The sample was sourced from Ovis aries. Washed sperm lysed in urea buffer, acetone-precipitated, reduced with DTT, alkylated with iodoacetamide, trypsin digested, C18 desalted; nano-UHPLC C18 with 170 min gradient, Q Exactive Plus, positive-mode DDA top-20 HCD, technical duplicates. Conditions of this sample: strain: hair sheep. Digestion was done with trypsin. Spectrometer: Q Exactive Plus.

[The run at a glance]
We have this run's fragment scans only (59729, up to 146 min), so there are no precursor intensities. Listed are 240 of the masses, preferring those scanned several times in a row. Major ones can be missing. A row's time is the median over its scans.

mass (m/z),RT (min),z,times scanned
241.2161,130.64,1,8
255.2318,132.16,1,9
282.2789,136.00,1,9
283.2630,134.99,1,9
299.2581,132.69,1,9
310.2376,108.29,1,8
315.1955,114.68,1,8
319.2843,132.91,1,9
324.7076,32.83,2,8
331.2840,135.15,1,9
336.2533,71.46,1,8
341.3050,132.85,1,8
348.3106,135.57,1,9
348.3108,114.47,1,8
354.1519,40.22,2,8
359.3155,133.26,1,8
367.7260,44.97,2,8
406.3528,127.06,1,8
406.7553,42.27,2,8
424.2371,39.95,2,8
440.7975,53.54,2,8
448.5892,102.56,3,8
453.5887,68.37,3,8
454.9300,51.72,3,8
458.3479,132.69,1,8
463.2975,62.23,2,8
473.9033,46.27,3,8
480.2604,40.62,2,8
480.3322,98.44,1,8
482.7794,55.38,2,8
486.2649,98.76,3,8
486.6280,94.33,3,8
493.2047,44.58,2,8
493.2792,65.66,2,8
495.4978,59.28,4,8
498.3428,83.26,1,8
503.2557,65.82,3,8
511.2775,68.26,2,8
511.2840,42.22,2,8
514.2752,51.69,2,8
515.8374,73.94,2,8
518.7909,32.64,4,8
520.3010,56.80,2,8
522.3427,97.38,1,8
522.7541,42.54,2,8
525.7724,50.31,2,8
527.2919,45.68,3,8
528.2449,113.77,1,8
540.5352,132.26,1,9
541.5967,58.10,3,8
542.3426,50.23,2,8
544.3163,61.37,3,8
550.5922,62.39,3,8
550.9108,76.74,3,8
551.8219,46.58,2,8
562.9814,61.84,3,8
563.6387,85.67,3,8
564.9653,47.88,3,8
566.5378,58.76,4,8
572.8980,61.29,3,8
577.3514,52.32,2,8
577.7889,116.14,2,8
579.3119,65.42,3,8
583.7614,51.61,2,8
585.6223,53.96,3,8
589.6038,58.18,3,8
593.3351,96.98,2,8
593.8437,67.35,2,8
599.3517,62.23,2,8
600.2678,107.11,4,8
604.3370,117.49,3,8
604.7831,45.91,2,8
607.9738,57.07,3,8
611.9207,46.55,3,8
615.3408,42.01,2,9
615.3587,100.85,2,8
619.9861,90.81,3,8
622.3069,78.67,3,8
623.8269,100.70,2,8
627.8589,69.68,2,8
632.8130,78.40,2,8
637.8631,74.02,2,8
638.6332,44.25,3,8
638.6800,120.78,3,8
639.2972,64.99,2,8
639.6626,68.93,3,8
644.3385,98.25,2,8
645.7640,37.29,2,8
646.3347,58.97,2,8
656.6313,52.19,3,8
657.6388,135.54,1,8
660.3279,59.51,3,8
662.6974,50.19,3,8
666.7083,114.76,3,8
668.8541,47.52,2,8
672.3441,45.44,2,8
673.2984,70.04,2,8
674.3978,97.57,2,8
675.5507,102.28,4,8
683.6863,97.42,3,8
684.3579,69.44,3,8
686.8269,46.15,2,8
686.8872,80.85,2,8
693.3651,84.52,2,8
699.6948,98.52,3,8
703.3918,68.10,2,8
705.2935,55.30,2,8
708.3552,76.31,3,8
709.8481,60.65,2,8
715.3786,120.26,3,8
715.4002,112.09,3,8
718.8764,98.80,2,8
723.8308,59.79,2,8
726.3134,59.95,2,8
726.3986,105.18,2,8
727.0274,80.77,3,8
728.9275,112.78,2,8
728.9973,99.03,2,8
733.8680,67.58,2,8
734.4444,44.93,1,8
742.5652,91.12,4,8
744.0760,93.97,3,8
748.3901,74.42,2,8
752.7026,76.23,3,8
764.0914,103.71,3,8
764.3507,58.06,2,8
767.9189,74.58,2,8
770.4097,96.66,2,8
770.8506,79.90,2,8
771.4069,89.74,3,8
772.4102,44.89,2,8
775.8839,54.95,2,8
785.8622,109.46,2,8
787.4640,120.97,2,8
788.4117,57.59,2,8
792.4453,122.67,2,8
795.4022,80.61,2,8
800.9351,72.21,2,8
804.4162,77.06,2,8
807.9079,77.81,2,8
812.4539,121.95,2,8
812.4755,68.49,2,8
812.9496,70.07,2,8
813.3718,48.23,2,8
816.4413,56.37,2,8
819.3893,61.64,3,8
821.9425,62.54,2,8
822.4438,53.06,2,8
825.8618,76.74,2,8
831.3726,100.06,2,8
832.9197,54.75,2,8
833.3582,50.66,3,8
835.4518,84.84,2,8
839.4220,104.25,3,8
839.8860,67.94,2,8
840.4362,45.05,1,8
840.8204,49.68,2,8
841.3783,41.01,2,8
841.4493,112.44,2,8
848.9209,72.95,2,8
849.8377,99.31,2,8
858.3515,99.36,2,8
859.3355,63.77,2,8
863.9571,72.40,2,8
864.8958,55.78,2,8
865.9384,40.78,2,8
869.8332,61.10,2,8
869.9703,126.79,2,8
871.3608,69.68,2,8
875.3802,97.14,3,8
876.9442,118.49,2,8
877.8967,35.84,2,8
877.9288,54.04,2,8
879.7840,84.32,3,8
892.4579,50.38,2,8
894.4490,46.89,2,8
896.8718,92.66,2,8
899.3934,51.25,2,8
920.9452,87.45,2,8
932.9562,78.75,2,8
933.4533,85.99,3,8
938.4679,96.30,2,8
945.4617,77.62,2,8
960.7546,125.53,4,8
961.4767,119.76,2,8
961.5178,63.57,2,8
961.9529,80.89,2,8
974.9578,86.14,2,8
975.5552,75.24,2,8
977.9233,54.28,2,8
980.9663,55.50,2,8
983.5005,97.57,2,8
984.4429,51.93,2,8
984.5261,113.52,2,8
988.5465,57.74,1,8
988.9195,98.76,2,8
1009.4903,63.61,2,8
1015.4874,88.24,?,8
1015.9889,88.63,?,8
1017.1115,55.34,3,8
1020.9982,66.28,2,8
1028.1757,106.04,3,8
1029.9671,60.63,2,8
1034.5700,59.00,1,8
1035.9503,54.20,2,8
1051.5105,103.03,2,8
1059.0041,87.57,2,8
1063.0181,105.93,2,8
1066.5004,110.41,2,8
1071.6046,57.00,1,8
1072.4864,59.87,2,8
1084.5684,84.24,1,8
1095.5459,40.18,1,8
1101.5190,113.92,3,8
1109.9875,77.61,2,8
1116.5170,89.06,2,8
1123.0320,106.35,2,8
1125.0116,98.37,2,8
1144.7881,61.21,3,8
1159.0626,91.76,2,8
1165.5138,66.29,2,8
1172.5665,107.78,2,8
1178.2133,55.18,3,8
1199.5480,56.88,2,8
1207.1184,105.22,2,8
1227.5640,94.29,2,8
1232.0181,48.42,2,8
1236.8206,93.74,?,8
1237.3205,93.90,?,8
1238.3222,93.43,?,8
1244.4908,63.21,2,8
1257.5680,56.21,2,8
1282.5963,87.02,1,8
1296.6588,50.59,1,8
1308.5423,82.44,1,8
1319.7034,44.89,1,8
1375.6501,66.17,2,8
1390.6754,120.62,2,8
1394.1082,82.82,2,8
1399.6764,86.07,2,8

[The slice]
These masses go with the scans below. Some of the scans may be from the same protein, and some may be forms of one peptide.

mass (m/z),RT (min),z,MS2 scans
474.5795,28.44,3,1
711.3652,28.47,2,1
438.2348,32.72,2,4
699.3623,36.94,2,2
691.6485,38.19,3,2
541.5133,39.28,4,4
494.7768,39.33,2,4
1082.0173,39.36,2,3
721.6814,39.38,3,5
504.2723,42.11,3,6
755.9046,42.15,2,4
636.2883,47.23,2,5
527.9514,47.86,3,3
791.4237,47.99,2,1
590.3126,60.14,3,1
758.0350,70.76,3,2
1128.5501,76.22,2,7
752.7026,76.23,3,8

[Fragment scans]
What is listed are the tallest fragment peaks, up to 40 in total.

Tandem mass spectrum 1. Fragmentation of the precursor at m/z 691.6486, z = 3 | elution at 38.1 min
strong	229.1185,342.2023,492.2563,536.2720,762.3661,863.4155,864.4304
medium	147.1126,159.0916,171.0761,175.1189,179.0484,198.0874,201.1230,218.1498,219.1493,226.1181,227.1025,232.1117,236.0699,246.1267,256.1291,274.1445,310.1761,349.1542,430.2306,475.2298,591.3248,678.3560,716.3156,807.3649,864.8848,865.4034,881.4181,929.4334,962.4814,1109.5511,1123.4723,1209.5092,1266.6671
Best candidate: TDKDEGREYDWSVPYGR
Estimated confidence: very likely
From: Interleukin 4 induced 1 (IL4I1, A0AC11BKJ6)
Fragment matches:
- y1, 175.1189
- y4, 492.2563
- y5, 591.3248
- y6, 678.3560
- y7, 864.4304
- y13++, 807.3649
- y14++, 864.8848
- b10, 1209.5092
- y4-NH3, 475.2298
- immonium W, 159.0916

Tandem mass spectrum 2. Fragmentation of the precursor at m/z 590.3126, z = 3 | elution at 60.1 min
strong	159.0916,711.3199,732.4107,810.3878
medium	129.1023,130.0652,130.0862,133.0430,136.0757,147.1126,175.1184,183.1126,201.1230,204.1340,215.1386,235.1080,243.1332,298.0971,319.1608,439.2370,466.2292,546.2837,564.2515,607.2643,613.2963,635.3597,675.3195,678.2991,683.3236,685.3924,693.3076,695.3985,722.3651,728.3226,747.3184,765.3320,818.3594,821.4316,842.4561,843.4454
Best candidate: PHSQGGFVVQPPMLFK
Estimated confidence: very likely
From: Interleukin 4 induced 1 (IL4I1, A0AC11BKJ6)
Fragment matches:
- y1, 147.1126
- y3++, 204.1340
- y5, 635.3597
- y6, 732.4107
- b6, 564.2515
- b7, 711.3199
- b8, 810.3878
- y1-H2O, 129.1023
- y1-NH3, 130.0862
- y7-NH3, 843.4454
- b7-H2O, 693.3076
- a7, 683.3236
- int(PPML), 439.2370

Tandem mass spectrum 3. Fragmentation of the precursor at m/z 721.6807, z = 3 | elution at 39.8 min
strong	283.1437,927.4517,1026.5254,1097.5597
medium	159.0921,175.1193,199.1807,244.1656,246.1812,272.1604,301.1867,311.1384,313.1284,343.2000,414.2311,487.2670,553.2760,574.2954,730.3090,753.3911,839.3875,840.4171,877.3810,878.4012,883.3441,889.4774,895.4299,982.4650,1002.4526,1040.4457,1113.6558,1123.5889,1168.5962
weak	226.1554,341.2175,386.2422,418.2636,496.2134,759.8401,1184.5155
Best candidate: YFAGEHTAYPHGWVETAVK
Estimated confidence: very likely
From: Interleukin 4 induced 1 (IL4I1, A0AC11BKJ6)
Fragment matches:
- y2, 246.1812
- y4, 418.2636
- y8, 889.4774
- y9, 1026.5254
- y10, 1123.5889
- b2, 311.1384
- b8, 877.3810
- b9, 1040.4457
- a2, 283.1437
- int(TAV), 272.1604
- immonium W, 159.0921

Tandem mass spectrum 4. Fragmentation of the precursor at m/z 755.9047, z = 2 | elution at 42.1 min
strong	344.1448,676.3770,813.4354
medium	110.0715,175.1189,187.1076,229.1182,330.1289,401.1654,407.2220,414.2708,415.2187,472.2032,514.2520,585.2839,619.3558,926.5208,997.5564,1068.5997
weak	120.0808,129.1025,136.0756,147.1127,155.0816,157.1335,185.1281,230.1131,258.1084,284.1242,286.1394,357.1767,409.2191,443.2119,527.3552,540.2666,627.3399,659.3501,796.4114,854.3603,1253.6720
Best candidate: LDDVAALHGPIAYR
Estimated confidence: near certain
From: Interleukin 4 induced 1 (IL4I1, A0AC11BKJ6)
Fragment matches:
- y1, 175.1189
- y3, 409.2191
- y5, 619.3558
- y6, 676.3770
- y7, 813.4354
- y7++, 407.2220
- y8, 926.5208
- y9, 997.5564
- y10, 1068.5997
- b2, 229.1182
- b3, 344.1448
- b4, 443.2119
- b5, 514.2520
- b6, 585.2839
- y6-NH3, 659.3501
- y7-NH3, 796.4114
- a4, 415.2187
- int(GP), 155.0816
- int(AL-CO), 157.1335
- int(AL), 185.1281
- int(DVA), 286.1394
- int(DDV), 330.1289
- int(DVAA), 357.1767
- int(DDVA), 401.1654
- immonium H, 110.0715
- immonium Y, 136.0756

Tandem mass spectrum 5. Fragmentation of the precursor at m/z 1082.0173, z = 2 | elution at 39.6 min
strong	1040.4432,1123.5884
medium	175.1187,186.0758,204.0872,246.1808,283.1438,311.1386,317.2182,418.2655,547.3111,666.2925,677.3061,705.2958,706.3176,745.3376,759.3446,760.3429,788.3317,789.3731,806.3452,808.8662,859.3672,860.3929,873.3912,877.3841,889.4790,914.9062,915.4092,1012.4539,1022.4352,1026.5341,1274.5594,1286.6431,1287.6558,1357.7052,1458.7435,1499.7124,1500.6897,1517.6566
The same neutral mass as scan 3, at another charge and at about the same time. The peaks in common include that scan's b2, b8, b9, y2, y4, y8, y9 and y10.
Best candidate: YFAGEHTAYPHGWVETAVK
Estimated confidence: near certain
From: Interleukin 4 induced 1 (IL4I1, A0AC11BKJ6)
Fragment matches:
- y2, 246.1808
- y3, 317.2182
- y4, 418.2655
- y5, 547.3111
- y8, 889.4790
- y9, 1026.5341
- y10, 1123.5884
- y11, 1286.6431
- y13, 1458.7435
- b2, 311.1386
- b6, 705.2958
- b7, 806.3452
- b8, 877.3841
- b9, 1040.4432
- b11, 1274.5594
- b12++, 666.2925
- b13, 1517.6566
- b14++, 808.8662
- b15++, 873.3912
- b7-H2O, 788.3317
- b8-H2O, 859.3672
- b9-H2O, 1022.4352
- b16-H2O++, 914.9062
- a2, 283.1438
- a6, 677.3061
- a9, 1012.4539
- b16-H2O++ isotope, 915.4092
- y11 isotope, 1287.6558

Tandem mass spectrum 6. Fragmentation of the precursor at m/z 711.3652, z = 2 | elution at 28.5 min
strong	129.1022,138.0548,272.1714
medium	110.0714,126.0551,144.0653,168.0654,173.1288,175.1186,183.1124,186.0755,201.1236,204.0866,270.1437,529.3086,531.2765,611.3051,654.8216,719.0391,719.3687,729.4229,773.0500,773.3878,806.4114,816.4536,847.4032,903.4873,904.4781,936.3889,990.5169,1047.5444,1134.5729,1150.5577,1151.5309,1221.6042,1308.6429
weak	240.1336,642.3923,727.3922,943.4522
Best candidate: ISSSGSSSSLKEPR
Estimated confidence: near certain
From: Interleukin 4 induced 1 (IL4I1, A0AC11BKJ6)
Fragment matches:
- y1, 175.1186
- y2, 272.1714
- y4, 529.3086
- y5, 642.3923
- y6, 729.4229
- y7, 816.4536
- y8, 903.4873
- y9, 990.5169
- y10, 1047.5444
- y11, 1134.5729
- y12, 1221.6042
- y12++, 611.3051
- y13, 1308.6429
- y13++, 654.8216
- b2, 201.1236
- b12, 1150.5577
- b2-H2O, 183.1124
- b3-H2O, 270.1437
- a2, 173.1288

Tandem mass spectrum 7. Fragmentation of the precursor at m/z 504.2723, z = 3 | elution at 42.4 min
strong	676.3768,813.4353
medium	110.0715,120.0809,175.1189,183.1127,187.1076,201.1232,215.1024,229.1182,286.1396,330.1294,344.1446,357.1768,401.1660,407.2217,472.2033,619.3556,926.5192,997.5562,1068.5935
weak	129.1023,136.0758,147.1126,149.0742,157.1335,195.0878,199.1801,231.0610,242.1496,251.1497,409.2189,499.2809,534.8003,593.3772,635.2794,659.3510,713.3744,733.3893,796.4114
The same neutral mass as scan 4, in a different charge state and at about the same time. Recurring here: scan 4's y3, y5, y6, y7, y7++, y8, y9 and y10.
Best candidate: LDDVAALHGPIAYR
Estimated confidence: near certain
From: Interleukin 4 induced 1 (IL4I1, A0AC11BKJ6)
Fragment matches:
- y1, 175.1189
- y3, 409.2189
- y5, 619.3556
- y6, 676.3768
- y7, 813.4353
- y7++, 407.2217
- y8, 926.5192
- y9, 997.5562
- y9++, 499.2809
- y10, 1068.5935
- y10++, 534.8003
- b2, 229.1182
- b3, 344.1446
- y6-NH3, 659.3510
- y7-NH3, 796.4114
- a2, 201.1232
- int(DV-CO), 187.1076
- int(HG), 195.0878
- int(DV), 215.1024
- int(DD), 231.0610
- int(VAA), 242.1496
- int(LH), 251.1497
- int(DVA), 286.1396
- int(DDV), 330.1294
- int(DVAA), 357.1768
- int(DDVA), 401.1660
- immonium H, 110.0715
- immonium Y, 136.0758

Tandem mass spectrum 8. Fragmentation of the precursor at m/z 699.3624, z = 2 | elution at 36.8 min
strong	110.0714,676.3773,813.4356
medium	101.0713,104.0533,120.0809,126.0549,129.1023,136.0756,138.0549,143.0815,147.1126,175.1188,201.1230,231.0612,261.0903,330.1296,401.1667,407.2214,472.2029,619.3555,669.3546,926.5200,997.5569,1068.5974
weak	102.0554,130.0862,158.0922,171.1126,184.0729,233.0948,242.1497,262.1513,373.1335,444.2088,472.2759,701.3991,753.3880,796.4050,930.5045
Against scan 4, this peptide measures about 113.08 Da lighter. Shared peaks include scan 4's y1, y5, y6, y7, y7++, y8, y9 and y10. Shifted by that mass: scan 4's b3 to 231.0612 (b2 here), b4 to 330.1296 (b3 here), b5 to 401.1667 (b4 here), b6 to 472.2029 (b5 here).
Best candidate: DDVAALHGPIAYR
Estimated confidence: near certain
From: Interleukin 4 induced 1 (IL4I1, A0AC11BKJ6)
Fragment matches:
- y1, 175.1188
- y5, 619.3555
- y6, 676.3773
- y7, 813.4356
- y7++, 407.2214
- y8, 926.5200
- y9, 997.5569
- y10, 1068.5974
- b2, 231.0612
- b3, 330.1296
- b4, 401.1667
- b5, 472.2029
- y1-NH3, 158.0922
- y7-NH3, 796.4050
- a5, 444.2088
- int(AA), 143.0815
- int(VA), 171.1126
- int(VAA), 242.1497
- immonium H, 110.0714
- immonium Y, 136.0756

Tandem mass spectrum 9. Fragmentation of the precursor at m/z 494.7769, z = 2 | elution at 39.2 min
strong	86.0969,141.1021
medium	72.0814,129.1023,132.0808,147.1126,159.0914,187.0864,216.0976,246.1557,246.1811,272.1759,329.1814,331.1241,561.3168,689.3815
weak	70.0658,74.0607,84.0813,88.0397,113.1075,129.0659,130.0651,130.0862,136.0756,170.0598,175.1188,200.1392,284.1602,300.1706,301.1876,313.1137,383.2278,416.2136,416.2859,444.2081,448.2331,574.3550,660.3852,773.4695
Best candidate: LWDGTGIVK
Estimated confidence: near certain
From: Interleukin 4 induced 1 (IL4I1, A0AC11BKJ6)
Fragment matches:
- y1, 147.1126
- y2, 246.1811
- y4, 416.2859
- y6, 574.3550
- y7, 689.3815
- b2, 300.1706
- y1-H2O, 129.1023
- y1-NH3, 130.0862
- a2, 272.1759
- int(GTG), 216.0976
- int(GTGI), 329.1814
- int(DGTG), 331.1241
- immonium V, 72.0814
- immonium T, 74.0607
- immonium K-NH3, 84.0813
- immonium L/I, 86.0969
- immonium D, 88.0397
- immonium W, 159.0914

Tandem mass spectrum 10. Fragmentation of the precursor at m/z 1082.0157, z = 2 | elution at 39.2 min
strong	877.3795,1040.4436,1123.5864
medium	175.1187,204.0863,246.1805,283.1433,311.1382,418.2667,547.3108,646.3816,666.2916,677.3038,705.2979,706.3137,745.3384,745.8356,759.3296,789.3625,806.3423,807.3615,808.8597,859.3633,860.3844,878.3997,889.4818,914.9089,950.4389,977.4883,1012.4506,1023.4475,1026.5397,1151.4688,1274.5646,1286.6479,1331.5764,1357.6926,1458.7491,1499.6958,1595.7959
The same precursor as scan 5 and at about the same time. The peaks in common include scan 5's y2, y4, y5, y8, y9, y10, y11 and y13.
Best candidate: YFAGEHTAYPHGWVETAVK
Estimated confidence: near certain
From: Interleukin 4 induced 1 (IL4I1, A0AC11BKJ6)
Fragment matches:
- y2, 246.1805
- y4, 418.2667
- y5, 547.3108
- y6, 646.3816
- y8, 889.4818
- y9, 1026.5397
- y10, 1123.5864
- y11, 1286.6479
- y12, 1357.6926
- y13, 1458.7491
- y14, 1595.7959
- b2, 311.1382
- b6, 705.2979
- b7, 806.3423
- b8, 877.3795
- b9, 1040.4436
- b11, 1274.5646
- b12, 1331.5764
- b12++, 666.2916
- b13++, 759.3296
- b14++, 808.8597
- b8-H2O, 859.3633
- b16-H2O++, 914.9089
- b17-H2O++, 950.4389
- a2, 283.1433
- a6, 677.3038
- a9, 1012.4506

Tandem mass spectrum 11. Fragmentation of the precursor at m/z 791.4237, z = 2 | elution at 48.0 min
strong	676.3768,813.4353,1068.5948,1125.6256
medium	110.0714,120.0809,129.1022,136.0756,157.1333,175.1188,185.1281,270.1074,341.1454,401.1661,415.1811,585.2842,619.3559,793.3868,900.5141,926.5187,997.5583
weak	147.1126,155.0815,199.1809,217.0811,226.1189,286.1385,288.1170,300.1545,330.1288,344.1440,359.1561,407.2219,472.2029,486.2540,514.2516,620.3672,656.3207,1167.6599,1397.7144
Relative to scan 7, the neutral mass is about 71.04 Da heavier. Recurring here: scan 7's y1, y5, y6, y7, y7++, y8, y9 and y10. Shifted by that mass: scan 7's b2 to 300.1545 (b3 here), b3 to 415.1811 (b4 here).
Best candidate: ALDDVAALHGPIAYR
Estimated confidence: near certain
From: Interleukin 4 induced 1 (IL4I1, A0AC11BKJ6)
Fragment matches:
- y1, 175.1188
- y5, 619.3559
- y6, 676.3768
- y7, 813.4353
- y7++, 407.2219
- y8, 926.5187
- y9, 997.5583
- y10, 1068.5948
- y11, 1167.6599
- y13, 1397.7144
- b2, 185.1281
- b3, 300.1545
- b4, 415.1811
- b5, 514.2516
- b6, 585.2842
- b7, 656.3207
- a2, 157.1333
- a5, 486.2540
- int(GP), 155.0815
- int(DVA), 286.1385
- int(DDV), 330.1288
- int(LDD), 344.1440
- int(DDVA), 401.1661
- immonium H, 110.0714
- immonium Y, 136.0756

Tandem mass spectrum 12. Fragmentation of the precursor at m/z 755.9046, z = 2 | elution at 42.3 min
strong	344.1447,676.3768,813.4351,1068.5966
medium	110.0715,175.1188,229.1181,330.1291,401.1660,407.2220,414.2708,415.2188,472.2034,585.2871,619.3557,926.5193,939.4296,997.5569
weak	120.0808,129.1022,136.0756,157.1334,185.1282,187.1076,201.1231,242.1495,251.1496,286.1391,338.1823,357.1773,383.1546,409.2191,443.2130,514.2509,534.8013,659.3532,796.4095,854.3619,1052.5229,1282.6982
The same precursor as scan 4 and at about the same time. Shared peaks include scan 4's y3, y5, y6, y7, y7++, y8, y9 and y10.
Best candidate: LDDVAALHGPIAYR
Estimated confidence: near certain
From: Interleukin 4 induced 1 (IL4I1, A0AC11BKJ6)
Fragment matches:
- y1, 175.1188
- y2, 338.1823
- y3, 409.2191
- y5, 619.3557
- y6, 676.3768
- y7, 813.4351
- y7++, 407.2220
- y8, 926.5193
- y9, 997.5569
- y10, 1068.5966
- y10++, 534.8013
- y12, 1282.6982
- b2, 229.1181
- b3, 344.1447
- b4, 443.2130
- b5, 514.2509
- b6, 585.2871
- y6-NH3, 659.3532
- y7-NH3, 796.4095
- a2, 201.1231
- a4, 415.2188
- int(AL-CO), 157.1334
- int(AL), 185.1282
- int(VAA), 242.1495
- int(LH), 251.1496
- int(DVA), 286.1391
- int(DDV), 330.1291
- int(DVAA), 357.1773
- int(DDVA), 401.1660
- immonium H, 110.0715
- immonium Y, 136.0756

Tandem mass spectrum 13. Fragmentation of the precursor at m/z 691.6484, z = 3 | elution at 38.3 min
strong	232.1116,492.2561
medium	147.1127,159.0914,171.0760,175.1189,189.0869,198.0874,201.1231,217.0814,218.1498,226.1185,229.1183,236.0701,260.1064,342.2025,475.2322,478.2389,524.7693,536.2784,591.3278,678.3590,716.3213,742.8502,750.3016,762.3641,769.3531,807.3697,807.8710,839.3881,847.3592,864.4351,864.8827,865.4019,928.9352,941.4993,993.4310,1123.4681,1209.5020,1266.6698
The same precursor as scan 1 and at about the same time. The peaks in common include that scan's b10, y1, y4, y5, y6, y7, y13++ and y14++.
Best candidate: TDKDEGREYDWSVPYGR
Estimated confidence: near certain
From: Interleukin 4 induced 1 (IL4I1, A0AC11BKJ6)
Fragment matches:
- y1, 175.1189
- y4, 492.2561
- y5, 591.3278
- y6, 678.3590
- y7, 864.4351
- y12++, 742.8502
- y13++, 807.3697
- y14++, 864.8827
- y15++, 928.9352
- b2, 217.0814
- b10, 1209.5020
- y4-NH3, 475.2322
- a2, 189.0869
- immonium W, 159.0914
- y13++ isotope, 807.8710

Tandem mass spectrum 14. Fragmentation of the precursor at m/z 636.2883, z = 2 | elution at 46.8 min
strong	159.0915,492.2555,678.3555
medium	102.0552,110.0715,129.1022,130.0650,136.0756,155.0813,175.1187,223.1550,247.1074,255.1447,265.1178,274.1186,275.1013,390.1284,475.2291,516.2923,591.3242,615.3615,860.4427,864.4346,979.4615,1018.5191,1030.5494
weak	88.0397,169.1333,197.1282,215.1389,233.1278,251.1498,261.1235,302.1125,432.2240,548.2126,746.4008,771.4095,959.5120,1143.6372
Against scan 13, this peptide measures about 801.36 Da lighter. Shared peaks include that scan's y1, y4, y5, y6 and y7.
Best candidate: EYDWSVPYGR
Estimated confidence: near certain
From: Interleukin 4 induced 1 (IL4I1, A0AC11BKJ6)
Fragment matches:
- y1, 175.1187
- y4, 492.2555
- y5, 591.3242
- y6, 678.3555
- y7, 864.4346
- y8, 979.4615
- y4-NH3, 475.2291
- b2-H2O, 275.1013
- b3-H2O, 390.1284
- a1, 102.0552
- a2, 265.1178
- int(VP-CO), 169.1333
- int(VP), 197.1282
- int(PY-CO), 233.1278
- int(PY), 261.1235
- int(WS), 274.1186
- int(DW), 302.1125
- immonium D, 88.0397
- immonium Y, 136.0756
- immonium W, 159.0915
Probable second peptide in the scan: KLAVNMVPFPR/2 at m/z 636.37, with y4 516.2923, y5 615.3615, y6 746.4008, y7 860.4427, y8 959.5120, y9 1030.5494, y10 1143.6372

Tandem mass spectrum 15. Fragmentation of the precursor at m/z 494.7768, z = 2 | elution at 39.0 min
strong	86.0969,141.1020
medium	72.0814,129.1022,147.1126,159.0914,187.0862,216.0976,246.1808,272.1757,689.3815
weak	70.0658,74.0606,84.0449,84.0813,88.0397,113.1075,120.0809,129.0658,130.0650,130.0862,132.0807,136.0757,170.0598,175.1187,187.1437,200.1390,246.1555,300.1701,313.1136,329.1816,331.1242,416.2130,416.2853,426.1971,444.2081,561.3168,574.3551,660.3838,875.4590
The same precursor as scan 9 and at about the same time. Recurring here: scan 9's b2, y1, y2, y4, y6 and y7.
Best candidate: LWDGTGIVK
Estimated confidence: near certain
From: Interleukin 4 induced 1 (IL4I1, A0AC11BKJ6)
Fragment matches:
- y1, 147.1126
- y2, 246.1808
- y4, 416.2853
- y6, 574.3551
- y7, 689.3815
- y8, 875.4590
- b2, 300.1701
- y1-H2O, 129.1022
- y1-NH3, 130.0862
- a2, 272.1757
- int(GTG), 216.0976
- int(GTGI), 329.1816
- int(DGTG), 331.1242
- immonium V, 72.0814
- immonium T, 74.0606
- immonium K-NH3, 84.0813
- immonium L/I, 86.0969
- immonium D, 88.0397
- immonium W, 159.0914

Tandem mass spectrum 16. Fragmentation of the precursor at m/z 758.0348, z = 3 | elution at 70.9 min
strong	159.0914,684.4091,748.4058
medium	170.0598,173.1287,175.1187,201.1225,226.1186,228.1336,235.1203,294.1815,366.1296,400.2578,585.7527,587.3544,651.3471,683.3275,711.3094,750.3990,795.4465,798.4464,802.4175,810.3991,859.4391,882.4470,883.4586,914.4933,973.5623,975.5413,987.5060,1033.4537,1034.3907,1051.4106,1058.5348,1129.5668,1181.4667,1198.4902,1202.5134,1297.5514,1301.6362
Best candidate: WGEDPHSQGGFVVQPPM[Oxidation]LFK
Estimated confidence: very likely
From: Interleukin 4 induced 1 (IL4I1, A0AC11BKJ6)
Fragment matches:
- y2, 294.1815
- y5, 651.3471
- y6, 748.4058
- y8, 975.5413
- b10, 1051.4106
- b11, 1198.4902
- b12, 1297.5514
- y5-CH4SO, 587.3544
- y6-CH4SO, 684.4091
- y7-NH3, 859.4391
- b10-NH3, 1034.3907
- b11-NH3, 1181.4667
- immonium W, 159.0914

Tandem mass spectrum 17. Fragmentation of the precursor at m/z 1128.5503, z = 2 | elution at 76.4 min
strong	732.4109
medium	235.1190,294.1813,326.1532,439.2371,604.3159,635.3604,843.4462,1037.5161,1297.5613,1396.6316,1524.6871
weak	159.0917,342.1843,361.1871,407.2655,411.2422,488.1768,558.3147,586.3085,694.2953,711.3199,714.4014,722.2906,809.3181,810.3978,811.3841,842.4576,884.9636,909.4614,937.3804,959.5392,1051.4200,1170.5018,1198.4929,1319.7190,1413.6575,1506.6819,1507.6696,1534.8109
Compared with scan 16, the neutral mass is about 16.00 Da lighter. Recurring here: scan 16's b10, b11, b12 and y2. Shifted by that mass: that scan's y5 to 635.3604, y6 to 732.4109, y8 to 959.5392.
Best candidate: WGEDPHSQGGFVVQPPMLFK
Estimated confidence: near certain
From: Interleukin 4 induced 1 (IL4I1, A0AC11BKJ6)
Fragment matches:
- y2, 294.1813
- y3, 407.2655
- y5, 635.3604
- y6, 732.4109
- y8, 959.5392
- y12, 1319.7190
- y14, 1534.8109
- y16++, 884.9636
- b4, 488.1768
- b6, 722.2906
- b7, 809.3181
- b8, 937.3804
- b10, 1051.4200
- b11, 1198.4929
- b12, 1297.5613
- b13, 1396.6316
- b14, 1524.6871
- y7-NH3, 843.4462
- b14-H2O, 1506.6819
- b14-NH3, 1507.6696
- a6, 694.2953
- a11, 1170.5018
- int(PH), 235.1190
- int(PPM), 326.1532
- int(PML), 342.1843
- int(GGFV), 361.1871
- int(PPML), 439.2371
- int(PPMLF), 586.3085
- immonium W, 159.0917

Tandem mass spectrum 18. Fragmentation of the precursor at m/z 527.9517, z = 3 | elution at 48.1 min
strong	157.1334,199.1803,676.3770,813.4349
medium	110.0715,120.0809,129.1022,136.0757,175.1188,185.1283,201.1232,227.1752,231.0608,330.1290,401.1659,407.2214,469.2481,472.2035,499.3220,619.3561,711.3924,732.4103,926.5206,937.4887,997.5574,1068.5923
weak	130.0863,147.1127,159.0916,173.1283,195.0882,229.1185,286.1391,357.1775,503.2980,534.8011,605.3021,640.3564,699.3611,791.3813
Same neutral mass as scan 11, at another charge and at about the same time. The peaks in common include scan 11's y1, y5, y6, y7, y7++, y8, y9 and y10.
Best candidate: ALDDVAALHGPIAYR
Estimated confidence: near certain
From: Interleukin 4 induced 1 (IL4I1, A0AC11BKJ6)
Fragment matches:
- y1, 175.1188
- y5, 619.3561
- y6, 676.3770
- y7, 813.4349
- y7++, 407.2214
- y8, 926.5206
- y9, 997.5574
- y10, 1068.5923
- y10++, 534.8011
- y13++, 699.3611
- b2, 185.1283
- a2, 157.1334
- int(HG), 195.0882
- int(LD-CO), 201.1232
- int(LD), 229.1185
- int(DD), 231.0608
- int(DVA), 286.1391
- int(DDV), 330.1290
- int(DVAA), 357.1775
- int(DDVA), 401.1659
- immonium H, 110.0715
- immonium Y, 136.0757

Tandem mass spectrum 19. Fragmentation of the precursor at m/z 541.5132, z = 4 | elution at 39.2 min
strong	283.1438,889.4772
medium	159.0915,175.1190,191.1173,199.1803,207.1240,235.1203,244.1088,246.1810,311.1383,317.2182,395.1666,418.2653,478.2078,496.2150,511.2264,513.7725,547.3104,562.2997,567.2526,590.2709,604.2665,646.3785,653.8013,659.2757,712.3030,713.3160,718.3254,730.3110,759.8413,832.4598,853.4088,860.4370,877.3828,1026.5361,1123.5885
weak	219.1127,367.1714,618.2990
Same neutral mass as scan 3, in a different charge state. Shared peaks include scan 3's b2, b8, y2, y4, y8, y9 and y10.
Best candidate: YFAGEHTAYPHGWVETAVK
Estimated confidence: near certain
From: Interleukin 4 induced 1 (IL4I1, A0AC11BKJ6)
Fragment matches:
- y2, 246.1810
- y3, 317.2182
- y4, 418.2653
- y5, 547.3104
- y6, 646.3785
- y7, 832.4598
- y8, 889.4772
- y9, 1026.5361
- y9++, 513.7725
- y10, 1123.5885
- y10++, 562.2997
- y17+++, 618.2990
- b2, 311.1383
- b8, 877.3828
- a2, 283.1438
- int(FA-CO), 191.1173
- int(PH-CO), 207.1240
- int(FA), 219.1127
- int(PH), 235.1203
- int(GW), 244.1088
- int(AGEH), 395.1666
- immonium W, 159.0915

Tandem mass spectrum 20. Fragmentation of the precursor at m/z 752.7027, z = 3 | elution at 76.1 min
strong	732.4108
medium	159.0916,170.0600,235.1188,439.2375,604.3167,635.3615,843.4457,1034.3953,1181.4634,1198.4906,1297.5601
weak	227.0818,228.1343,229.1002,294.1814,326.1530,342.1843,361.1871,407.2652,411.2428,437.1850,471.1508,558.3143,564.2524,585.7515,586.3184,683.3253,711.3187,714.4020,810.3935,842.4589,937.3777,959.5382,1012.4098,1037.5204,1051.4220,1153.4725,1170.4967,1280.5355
Same neutral mass as scan 17, at another charge and at about the same time. Recurring here: that scan's b10, b11, b12, y2, y3, y5, y6 and y8.
Best candidate: WGEDPHSQGGFVVQPPMLFK
Estimated confidence: very likely
From: Interleukin 4 induced 1 (IL4I1, A0AC11BKJ6)
Fragment matches:
- y2, 294.1814
- y3, 407.2652
- y5, 635.3615
- y6, 732.4108
- y8, 959.5382
- b8, 937.3777
- b10, 1051.4220
- b11, 1198.4906
- b12, 1297.5601
- y7-NH3, 843.4457
- b10-NH3, 1034.3953
- b11-NH3, 1181.4634
- b12-NH3, 1280.5355
- a11, 1170.4967
- int(VQ), 228.1343
- int(PM), 229.1002
- int(PH), 235.1188
- int(PPM), 326.1530
- int(PML), 342.1843
- int(GGFV), 361.1871
- int(PPML), 439.2375
- int(PHSQGG), 564.2524
- immonium W, 159.0916

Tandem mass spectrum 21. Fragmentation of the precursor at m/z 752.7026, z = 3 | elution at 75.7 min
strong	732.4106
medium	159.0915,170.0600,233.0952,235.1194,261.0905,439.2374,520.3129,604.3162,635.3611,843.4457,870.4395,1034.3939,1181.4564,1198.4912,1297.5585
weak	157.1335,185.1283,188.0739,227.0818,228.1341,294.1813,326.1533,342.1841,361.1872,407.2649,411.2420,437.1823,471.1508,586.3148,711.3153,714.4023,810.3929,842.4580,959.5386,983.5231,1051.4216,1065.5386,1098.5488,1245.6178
Same neutral mass as scan 17, at another charge. The peaks in common include scan 17's b10, b11, b12, y2, y3, y5, y6 and y8.
Best candidate: WGEDPHSQGGFVVQPPMLFK
Estimated confidence: very likely
From: Interleukin 4 induced 1 (IL4I1, A0AC11BKJ6)
Fragment matches:
- y2, 294.1813
- y3, 407.2649
- y5, 635.3611
- y6, 732.4106
- y8, 959.5386
- b10, 1051.4216
- b11, 1198.4912
- b12, 1297.5585
- y7-NH3, 843.4457
- b10-NH3, 1034.3939
- b11-NH3, 1181.4564
- int(VQ), 228.1341
- int(PH), 235.1194
- int(PPM), 326.1533
- int(PML), 342.1841
- int(GGFV), 361.1872
- int(PPML), 439.2374
- immonium W, 159.0915

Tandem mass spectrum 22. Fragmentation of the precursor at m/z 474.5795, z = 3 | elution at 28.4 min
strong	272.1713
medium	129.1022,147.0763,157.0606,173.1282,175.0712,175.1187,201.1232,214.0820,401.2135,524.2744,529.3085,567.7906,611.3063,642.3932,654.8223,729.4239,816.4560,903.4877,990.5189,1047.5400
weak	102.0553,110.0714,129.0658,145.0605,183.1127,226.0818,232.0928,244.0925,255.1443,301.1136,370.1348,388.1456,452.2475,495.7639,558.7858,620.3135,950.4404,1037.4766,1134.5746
Same neutral mass as scan 6, in a different charge state and at about the same time. Shared peaks include that scan's y6, y7, y8, y9, y10, y11, y12++ and y13++.
Best candidate: ISSSGSSSSLKEPR
Estimated confidence: near certain
From: Interleukin 4 induced 1 (IL4I1, A0AC11BKJ6)
Fragment matches:
- y1, 175.1187
- y2, 272.1713
- y3, 401.2135
- y4, 529.3085
- y5, 642.3932
- y6, 729.4239
- y7, 816.4560
- y8, 903.4877
- y8++, 452.2475
- y9, 990.5189
- y9++, 495.7639
- y10, 1047.5400
- y10++, 524.2744
- y11, 1134.5746
- y11++, 567.7906
- y12++, 611.3063
- y13++, 654.8223
- b2, 201.1232
- y2-NH3, 255.1443
- y11-H2O++, 558.7858
- b2-H2O, 183.1127
- a2, 173.1282
- int(SG), 145.0605
- int(SS-CO), 147.0763
- int(SS-H2O), 157.0606
- int(SS), 175.0712
- int(SSG-H2O), 214.0820
- int(SSG), 232.0928
- immonium E, 102.0553

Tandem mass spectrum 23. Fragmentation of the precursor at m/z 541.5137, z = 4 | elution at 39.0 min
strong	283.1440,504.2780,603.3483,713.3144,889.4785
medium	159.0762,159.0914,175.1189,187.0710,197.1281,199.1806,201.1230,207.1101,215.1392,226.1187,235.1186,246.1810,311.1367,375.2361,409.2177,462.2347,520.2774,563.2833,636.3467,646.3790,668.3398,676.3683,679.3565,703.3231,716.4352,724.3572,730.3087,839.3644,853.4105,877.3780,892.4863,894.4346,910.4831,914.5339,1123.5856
Same precursor as scan 19 and at about the same time. Shared peaks include that scan's b2, b8, y2, y6, y8 and y10.
Best candidate: YFAGEHTAYPHGWVETAVK
Estimated confidence: very likely
From: Interleukin 4 induced 1 (IL4I1, A0AC11BKJ6)
Fragment matches:
- y2, 246.1810
- y6, 646.3790
- y8, 889.4785
- y10, 1123.5856
- y12++, 679.3565
- b2, 311.1367
- b8, 877.3780
- y4-NH3++, 201.1230
- a2, 283.1440
- immonium W, 159.0914

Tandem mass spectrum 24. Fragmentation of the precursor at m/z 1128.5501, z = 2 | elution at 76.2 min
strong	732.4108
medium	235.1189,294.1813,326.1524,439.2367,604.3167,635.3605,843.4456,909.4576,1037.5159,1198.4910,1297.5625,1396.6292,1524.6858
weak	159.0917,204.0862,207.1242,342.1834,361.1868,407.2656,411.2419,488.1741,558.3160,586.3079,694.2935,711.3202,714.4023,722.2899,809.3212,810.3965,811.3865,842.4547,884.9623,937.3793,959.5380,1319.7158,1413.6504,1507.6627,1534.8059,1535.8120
The same neutral mass as scan 21, in a different charge state and at about the same time. The peaks in common include scan 21's b11, b12, y2, y3, y5, y6 and y8.
Best candidate: WGEDPHSQGGFVVQPPMLFK
Estimated confidence: near certain
From: Interleukin 4 induced 1 (IL4I1, A0AC11BKJ6)
Fragment matches:
- y2, 294.1813
- y3, 407.2656
- y5, 635.3605
- y6, 732.4108
- y8, 959.5380
- y12, 1319.7158
- y14, 1534.8059
- y16++, 884.9623
- b4, 488.1741
- b6, 722.2899
- b7, 809.3212
- b8, 937.3793
- b11, 1198.4910
- b12, 1297.5625
- b13, 1396.6292
- b14, 1524.6858
- y7-NH3, 843.4456
- b14-NH3, 1507.6627
- a6, 694.2935
- int(PH-CO), 207.1242
- int(PH), 235.1189
- int(PPM), 326.1524
- int(PML), 342.1834
- int(GGFV), 361.1868
- int(PPML), 439.2367
- int(PPMLF), 586.3079
- immonium W, 159.0917
- y14 isotope, 1535.8120

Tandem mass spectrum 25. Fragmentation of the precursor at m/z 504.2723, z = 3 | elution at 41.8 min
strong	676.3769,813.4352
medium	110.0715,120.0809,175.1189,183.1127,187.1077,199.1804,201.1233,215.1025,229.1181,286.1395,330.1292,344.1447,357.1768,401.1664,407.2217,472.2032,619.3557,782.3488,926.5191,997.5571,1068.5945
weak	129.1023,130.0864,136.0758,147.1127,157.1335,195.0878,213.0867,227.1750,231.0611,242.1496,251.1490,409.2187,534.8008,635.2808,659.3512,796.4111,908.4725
The same precursor as scan 7. Shared peaks include scan 7's y5, y6, y7, y7++, y8, y9, y10 and y10++.
Best candidate: LDDVAALHGPIAYR
Estimated confidence: near certain
From: Interleukin 4 induced 1 (IL4I1, A0AC11BKJ6)
Fragment matches:
- y1, 175.1189
- y3, 409.2187
- y5, 619.3557
- y6, 676.3769
- y7, 813.4352
- y7++, 407.2217
- y8, 926.5191
- y9, 997.5571
- y10, 1068.5945
- y10++, 534.8008
- b2, 229.1181
- b3, 344.1447
- y6-NH3, 659.3512
- y7-NH3, 796.4111
- a2, 201.1233
- int(DV-CO), 187.1077
- int(HG), 195.0878
- int(DV), 215.1025
- int(DD), 231.0611
- int(VAA), 242.1496
- int(LH), 251.1490
- int(DVA), 286.1395
- int(DDV), 330.1292
- int(DVAA), 357.1768
- int(DDVA), 401.1664
- immonium H, 110.0715
- immonium Y, 136.0758

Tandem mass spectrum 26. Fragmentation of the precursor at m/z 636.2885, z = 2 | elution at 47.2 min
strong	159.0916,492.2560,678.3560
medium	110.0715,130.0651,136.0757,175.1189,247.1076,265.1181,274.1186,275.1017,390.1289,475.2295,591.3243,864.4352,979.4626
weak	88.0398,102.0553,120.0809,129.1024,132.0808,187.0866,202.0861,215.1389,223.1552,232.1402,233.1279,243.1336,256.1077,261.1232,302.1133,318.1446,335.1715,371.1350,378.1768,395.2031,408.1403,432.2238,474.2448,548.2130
The same precursor as scan 14 and at about the same time. Recurring here: that scan's y1, y4, y5, y6, y7 and y8.
Best candidate: EYDWSVPYGR
Estimated confidence: near certain
From: Interleukin 4 induced 1 (IL4I1, A0AC11BKJ6)
Fragment matches:
- y1, 175.1189
- y2, 232.1402
- y3, 395.2031
- y4, 492.2560
- y5, 591.3243
- y6, 678.3560
- y7, 864.4352
- y8, 979.4626
- b3, 408.1403
- y3-NH3, 378.1768
- y4-H2O, 474.2448
- y4-NH3, 475.2295
- b2-H2O, 275.1017
- b3-H2O, 390.1289
- a1, 102.0553
- a2, 265.1181
- int(PY-CO), 233.1279
- int(WS-H2O), 256.1077
- int(PY), 261.1232
- int(WS), 274.1186
- int(DW), 302.1133
- int(PYG), 318.1446
- immonium D, 88.0398
- immonium Y, 136.0757
- immonium W, 159.0916

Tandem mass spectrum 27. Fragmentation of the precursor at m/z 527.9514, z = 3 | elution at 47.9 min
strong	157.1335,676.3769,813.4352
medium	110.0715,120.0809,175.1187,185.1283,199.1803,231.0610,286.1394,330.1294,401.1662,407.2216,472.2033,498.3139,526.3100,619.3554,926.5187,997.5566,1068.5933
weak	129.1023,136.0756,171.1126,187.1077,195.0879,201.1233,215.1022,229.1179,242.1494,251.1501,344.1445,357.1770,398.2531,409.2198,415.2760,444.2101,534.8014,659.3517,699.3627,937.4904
Same neutral mass as scan 11, at another charge and at about the same time. The peaks in common include scan 11's y1, y5, y6, y7, y7++, y8, y9 and y10.
Best candidate: ALDDVAALHGPIAYR
Estimated confidence: near certain
From: Interleukin 4 induced 1 (IL4I1, A0AC11BKJ6)
Fragment matches:
- y1, 175.1187
- y3, 409.2198
- y5, 619.3554
- y6, 676.3769
- y7, 813.4352
- y7++, 407.2216
- y8, 926.5187
- y9, 997.5566
- y10, 1068.5933
- y10++, 534.8014
- y13++, 699.3627
- b2, 185.1283
- y6-NH3, 659.3517
- a2, 157.1335
- int(VA), 171.1126
- int(DV-CO), 187.1077
- int(HG), 195.0879
- int(LD-CO), 201.1233
- int(DV), 215.1022
- int(LD), 229.1179
- int(DD), 231.0610
- int(VAA), 242.1494
- int(LH), 251.1501
- int(DVA), 286.1394
- int(DDV), 330.1294
- int(LDD), 344.1445
- int(DVAA), 357.1770
- int(DDVA), 401.1662
- immonium H, 110.0715
- immonium Y, 136.0756

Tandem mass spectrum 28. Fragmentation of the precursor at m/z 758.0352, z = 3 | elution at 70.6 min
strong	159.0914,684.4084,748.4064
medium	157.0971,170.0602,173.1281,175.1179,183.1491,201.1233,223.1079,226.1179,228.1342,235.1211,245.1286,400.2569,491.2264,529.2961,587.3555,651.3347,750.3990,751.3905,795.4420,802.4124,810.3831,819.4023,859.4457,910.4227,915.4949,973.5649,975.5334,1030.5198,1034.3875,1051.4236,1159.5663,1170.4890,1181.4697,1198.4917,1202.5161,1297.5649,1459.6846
The same precursor as scan 16 and at about the same time. Recurring here: that scan's b10, b11, b12, y6 and y8.
Best candidate: WGEDPHSQGGFVVQPPM[Oxidation]LFK
Estimated confidence: toss-up
From: Interleukin 4 induced 1 (IL4I1, A0AC11BKJ6), if the peptide is right
Fragment matches:
- y6, 748.4064
- y8, 975.5334
- b10, 1051.4236
- b11, 1198.4917
- b12, 1297.5649
- y5-CH4SO, 587.3555
- y6-CH4SO, 684.4084
- y7-NH3, 859.4457
- y9-NH3++, 529.2961
- b10-NH3, 1034.3875
- b11-NH3, 1181.4697
- a11, 1170.4890
- immonium W, 159.0914

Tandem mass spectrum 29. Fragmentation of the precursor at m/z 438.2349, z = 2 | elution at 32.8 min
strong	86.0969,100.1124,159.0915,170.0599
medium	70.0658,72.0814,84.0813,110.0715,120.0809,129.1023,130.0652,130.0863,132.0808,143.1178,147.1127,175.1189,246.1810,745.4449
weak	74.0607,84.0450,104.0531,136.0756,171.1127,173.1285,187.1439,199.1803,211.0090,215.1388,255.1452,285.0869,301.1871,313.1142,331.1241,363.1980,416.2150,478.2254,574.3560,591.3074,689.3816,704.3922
Compared with scan 15, this peptide measures about 113.08 Da lighter. Shared peaks include that scan's y1, y2, y6 and y7.
Best candidate: WDGTGIVK
Estimated confidence: very likely
From: Interleukin 4 induced 1 (IL4I1, A0AC11BKJ6)
Fragment matches:
- y1, 147.1127
- y2, 246.1810
- y6, 574.3560
- y7, 689.3816
- y1-H2O, 129.1023
- y1-NH3, 130.0863
- int(DGTG), 331.1241
- immonium V, 72.0814
- immonium T, 74.0607
- immonium K-NH3, 84.0813
- immonium L/I, 86.0969
- immonium W, 159.0915

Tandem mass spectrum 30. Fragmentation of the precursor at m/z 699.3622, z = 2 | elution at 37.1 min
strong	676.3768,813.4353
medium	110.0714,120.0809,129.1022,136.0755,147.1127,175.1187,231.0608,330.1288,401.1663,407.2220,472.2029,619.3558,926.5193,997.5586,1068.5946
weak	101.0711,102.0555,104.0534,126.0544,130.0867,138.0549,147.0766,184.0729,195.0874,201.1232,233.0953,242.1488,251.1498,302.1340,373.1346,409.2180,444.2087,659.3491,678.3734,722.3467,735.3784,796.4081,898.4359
The same precursor as scan 8 and at about the same time. Recurring here: scan 8's y1, y5, y6, y7, y7++, y8, y9 and y10.
Best candidate: DDVAALHGPIAYR
Estimated confidence: near certain
From: Interleukin 4 induced 1 (IL4I1, A0AC11BKJ6)
Fragment matches:
- y1, 175.1187
- y3, 409.2180
- y5, 619.3558
- y6, 676.3768
- y7, 813.4353
- y7++, 407.2220
- y8, 926.5193
- y9, 997.5586
- y10, 1068.5946
- b2, 231.0608
- b3, 330.1288
- b4, 401.1663
- b5, 472.2029
- b7, 722.3467
- y6-NH3, 659.3491
- y7-NH3, 796.4081
- a3, 302.1340
- a5, 444.2087
- int(HG), 195.0874
- int(VAA), 242.1488
- int(LH), 251.1498
- immonium H, 110.0714
- immonium Y, 136.0755

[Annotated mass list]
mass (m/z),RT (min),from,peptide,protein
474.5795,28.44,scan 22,ISSSGSSSSLKEPR,IL4I1
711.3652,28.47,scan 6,ISSSGSSSSLKEPR,IL4I1
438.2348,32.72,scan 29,WDGTGIVK,IL4I1
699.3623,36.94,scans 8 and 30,DDVAALHGPIAYR,IL4I1
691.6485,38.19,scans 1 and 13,TDKDEGREYDWSVPYGR,IL4I1
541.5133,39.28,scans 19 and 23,YFAGEHTAYPHGWVETAVK,IL4I1
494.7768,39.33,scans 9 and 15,LWDGTGIVK,IL4I1
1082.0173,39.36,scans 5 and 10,YFAGEHTAYPHGWVETAVK,IL4I1
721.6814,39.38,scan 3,YFAGEHTAYPHGWVETAVK,IL4I1
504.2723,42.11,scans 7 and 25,LDDVAALHGPIAYR,IL4I1
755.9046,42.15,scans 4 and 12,LDDVAALHGPIAYR,IL4I1
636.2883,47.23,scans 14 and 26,EYDWSVPYGR,IL4I1
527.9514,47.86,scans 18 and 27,ALDDVAALHGPIAYR,IL4I1
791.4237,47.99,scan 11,ALDDVAALHGPIAYR,IL4I1
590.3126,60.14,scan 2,PHSQGGFVVQPPMLFK,IL4I1
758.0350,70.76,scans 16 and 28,WGEDPHSQGGFVVQPPM[Oxidation]LFK,IL4I1
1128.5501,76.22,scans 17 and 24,WGEDPHSQGGFVVQPPMLFK,IL4I1
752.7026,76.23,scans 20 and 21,WGEDPHSQGGFVVQPPMLFK,IL4I1

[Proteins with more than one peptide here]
- Scans 1, 2, 3, 4, 5, 6, 7, 8, 9, 10, 11, 12, 13, 14, 15, 16, 17, 18, 19, 20, 21, 22, 23, 24, 25, 26, 27, 29 and 30: 11 peptides of Interleukin 4 induced 1 (IL4I1, A0AC11BKJ6). These scans cover residues 484-507, 509-545, 547-565 and 578-591 of its 641 residues. Scan 28 may belong here too.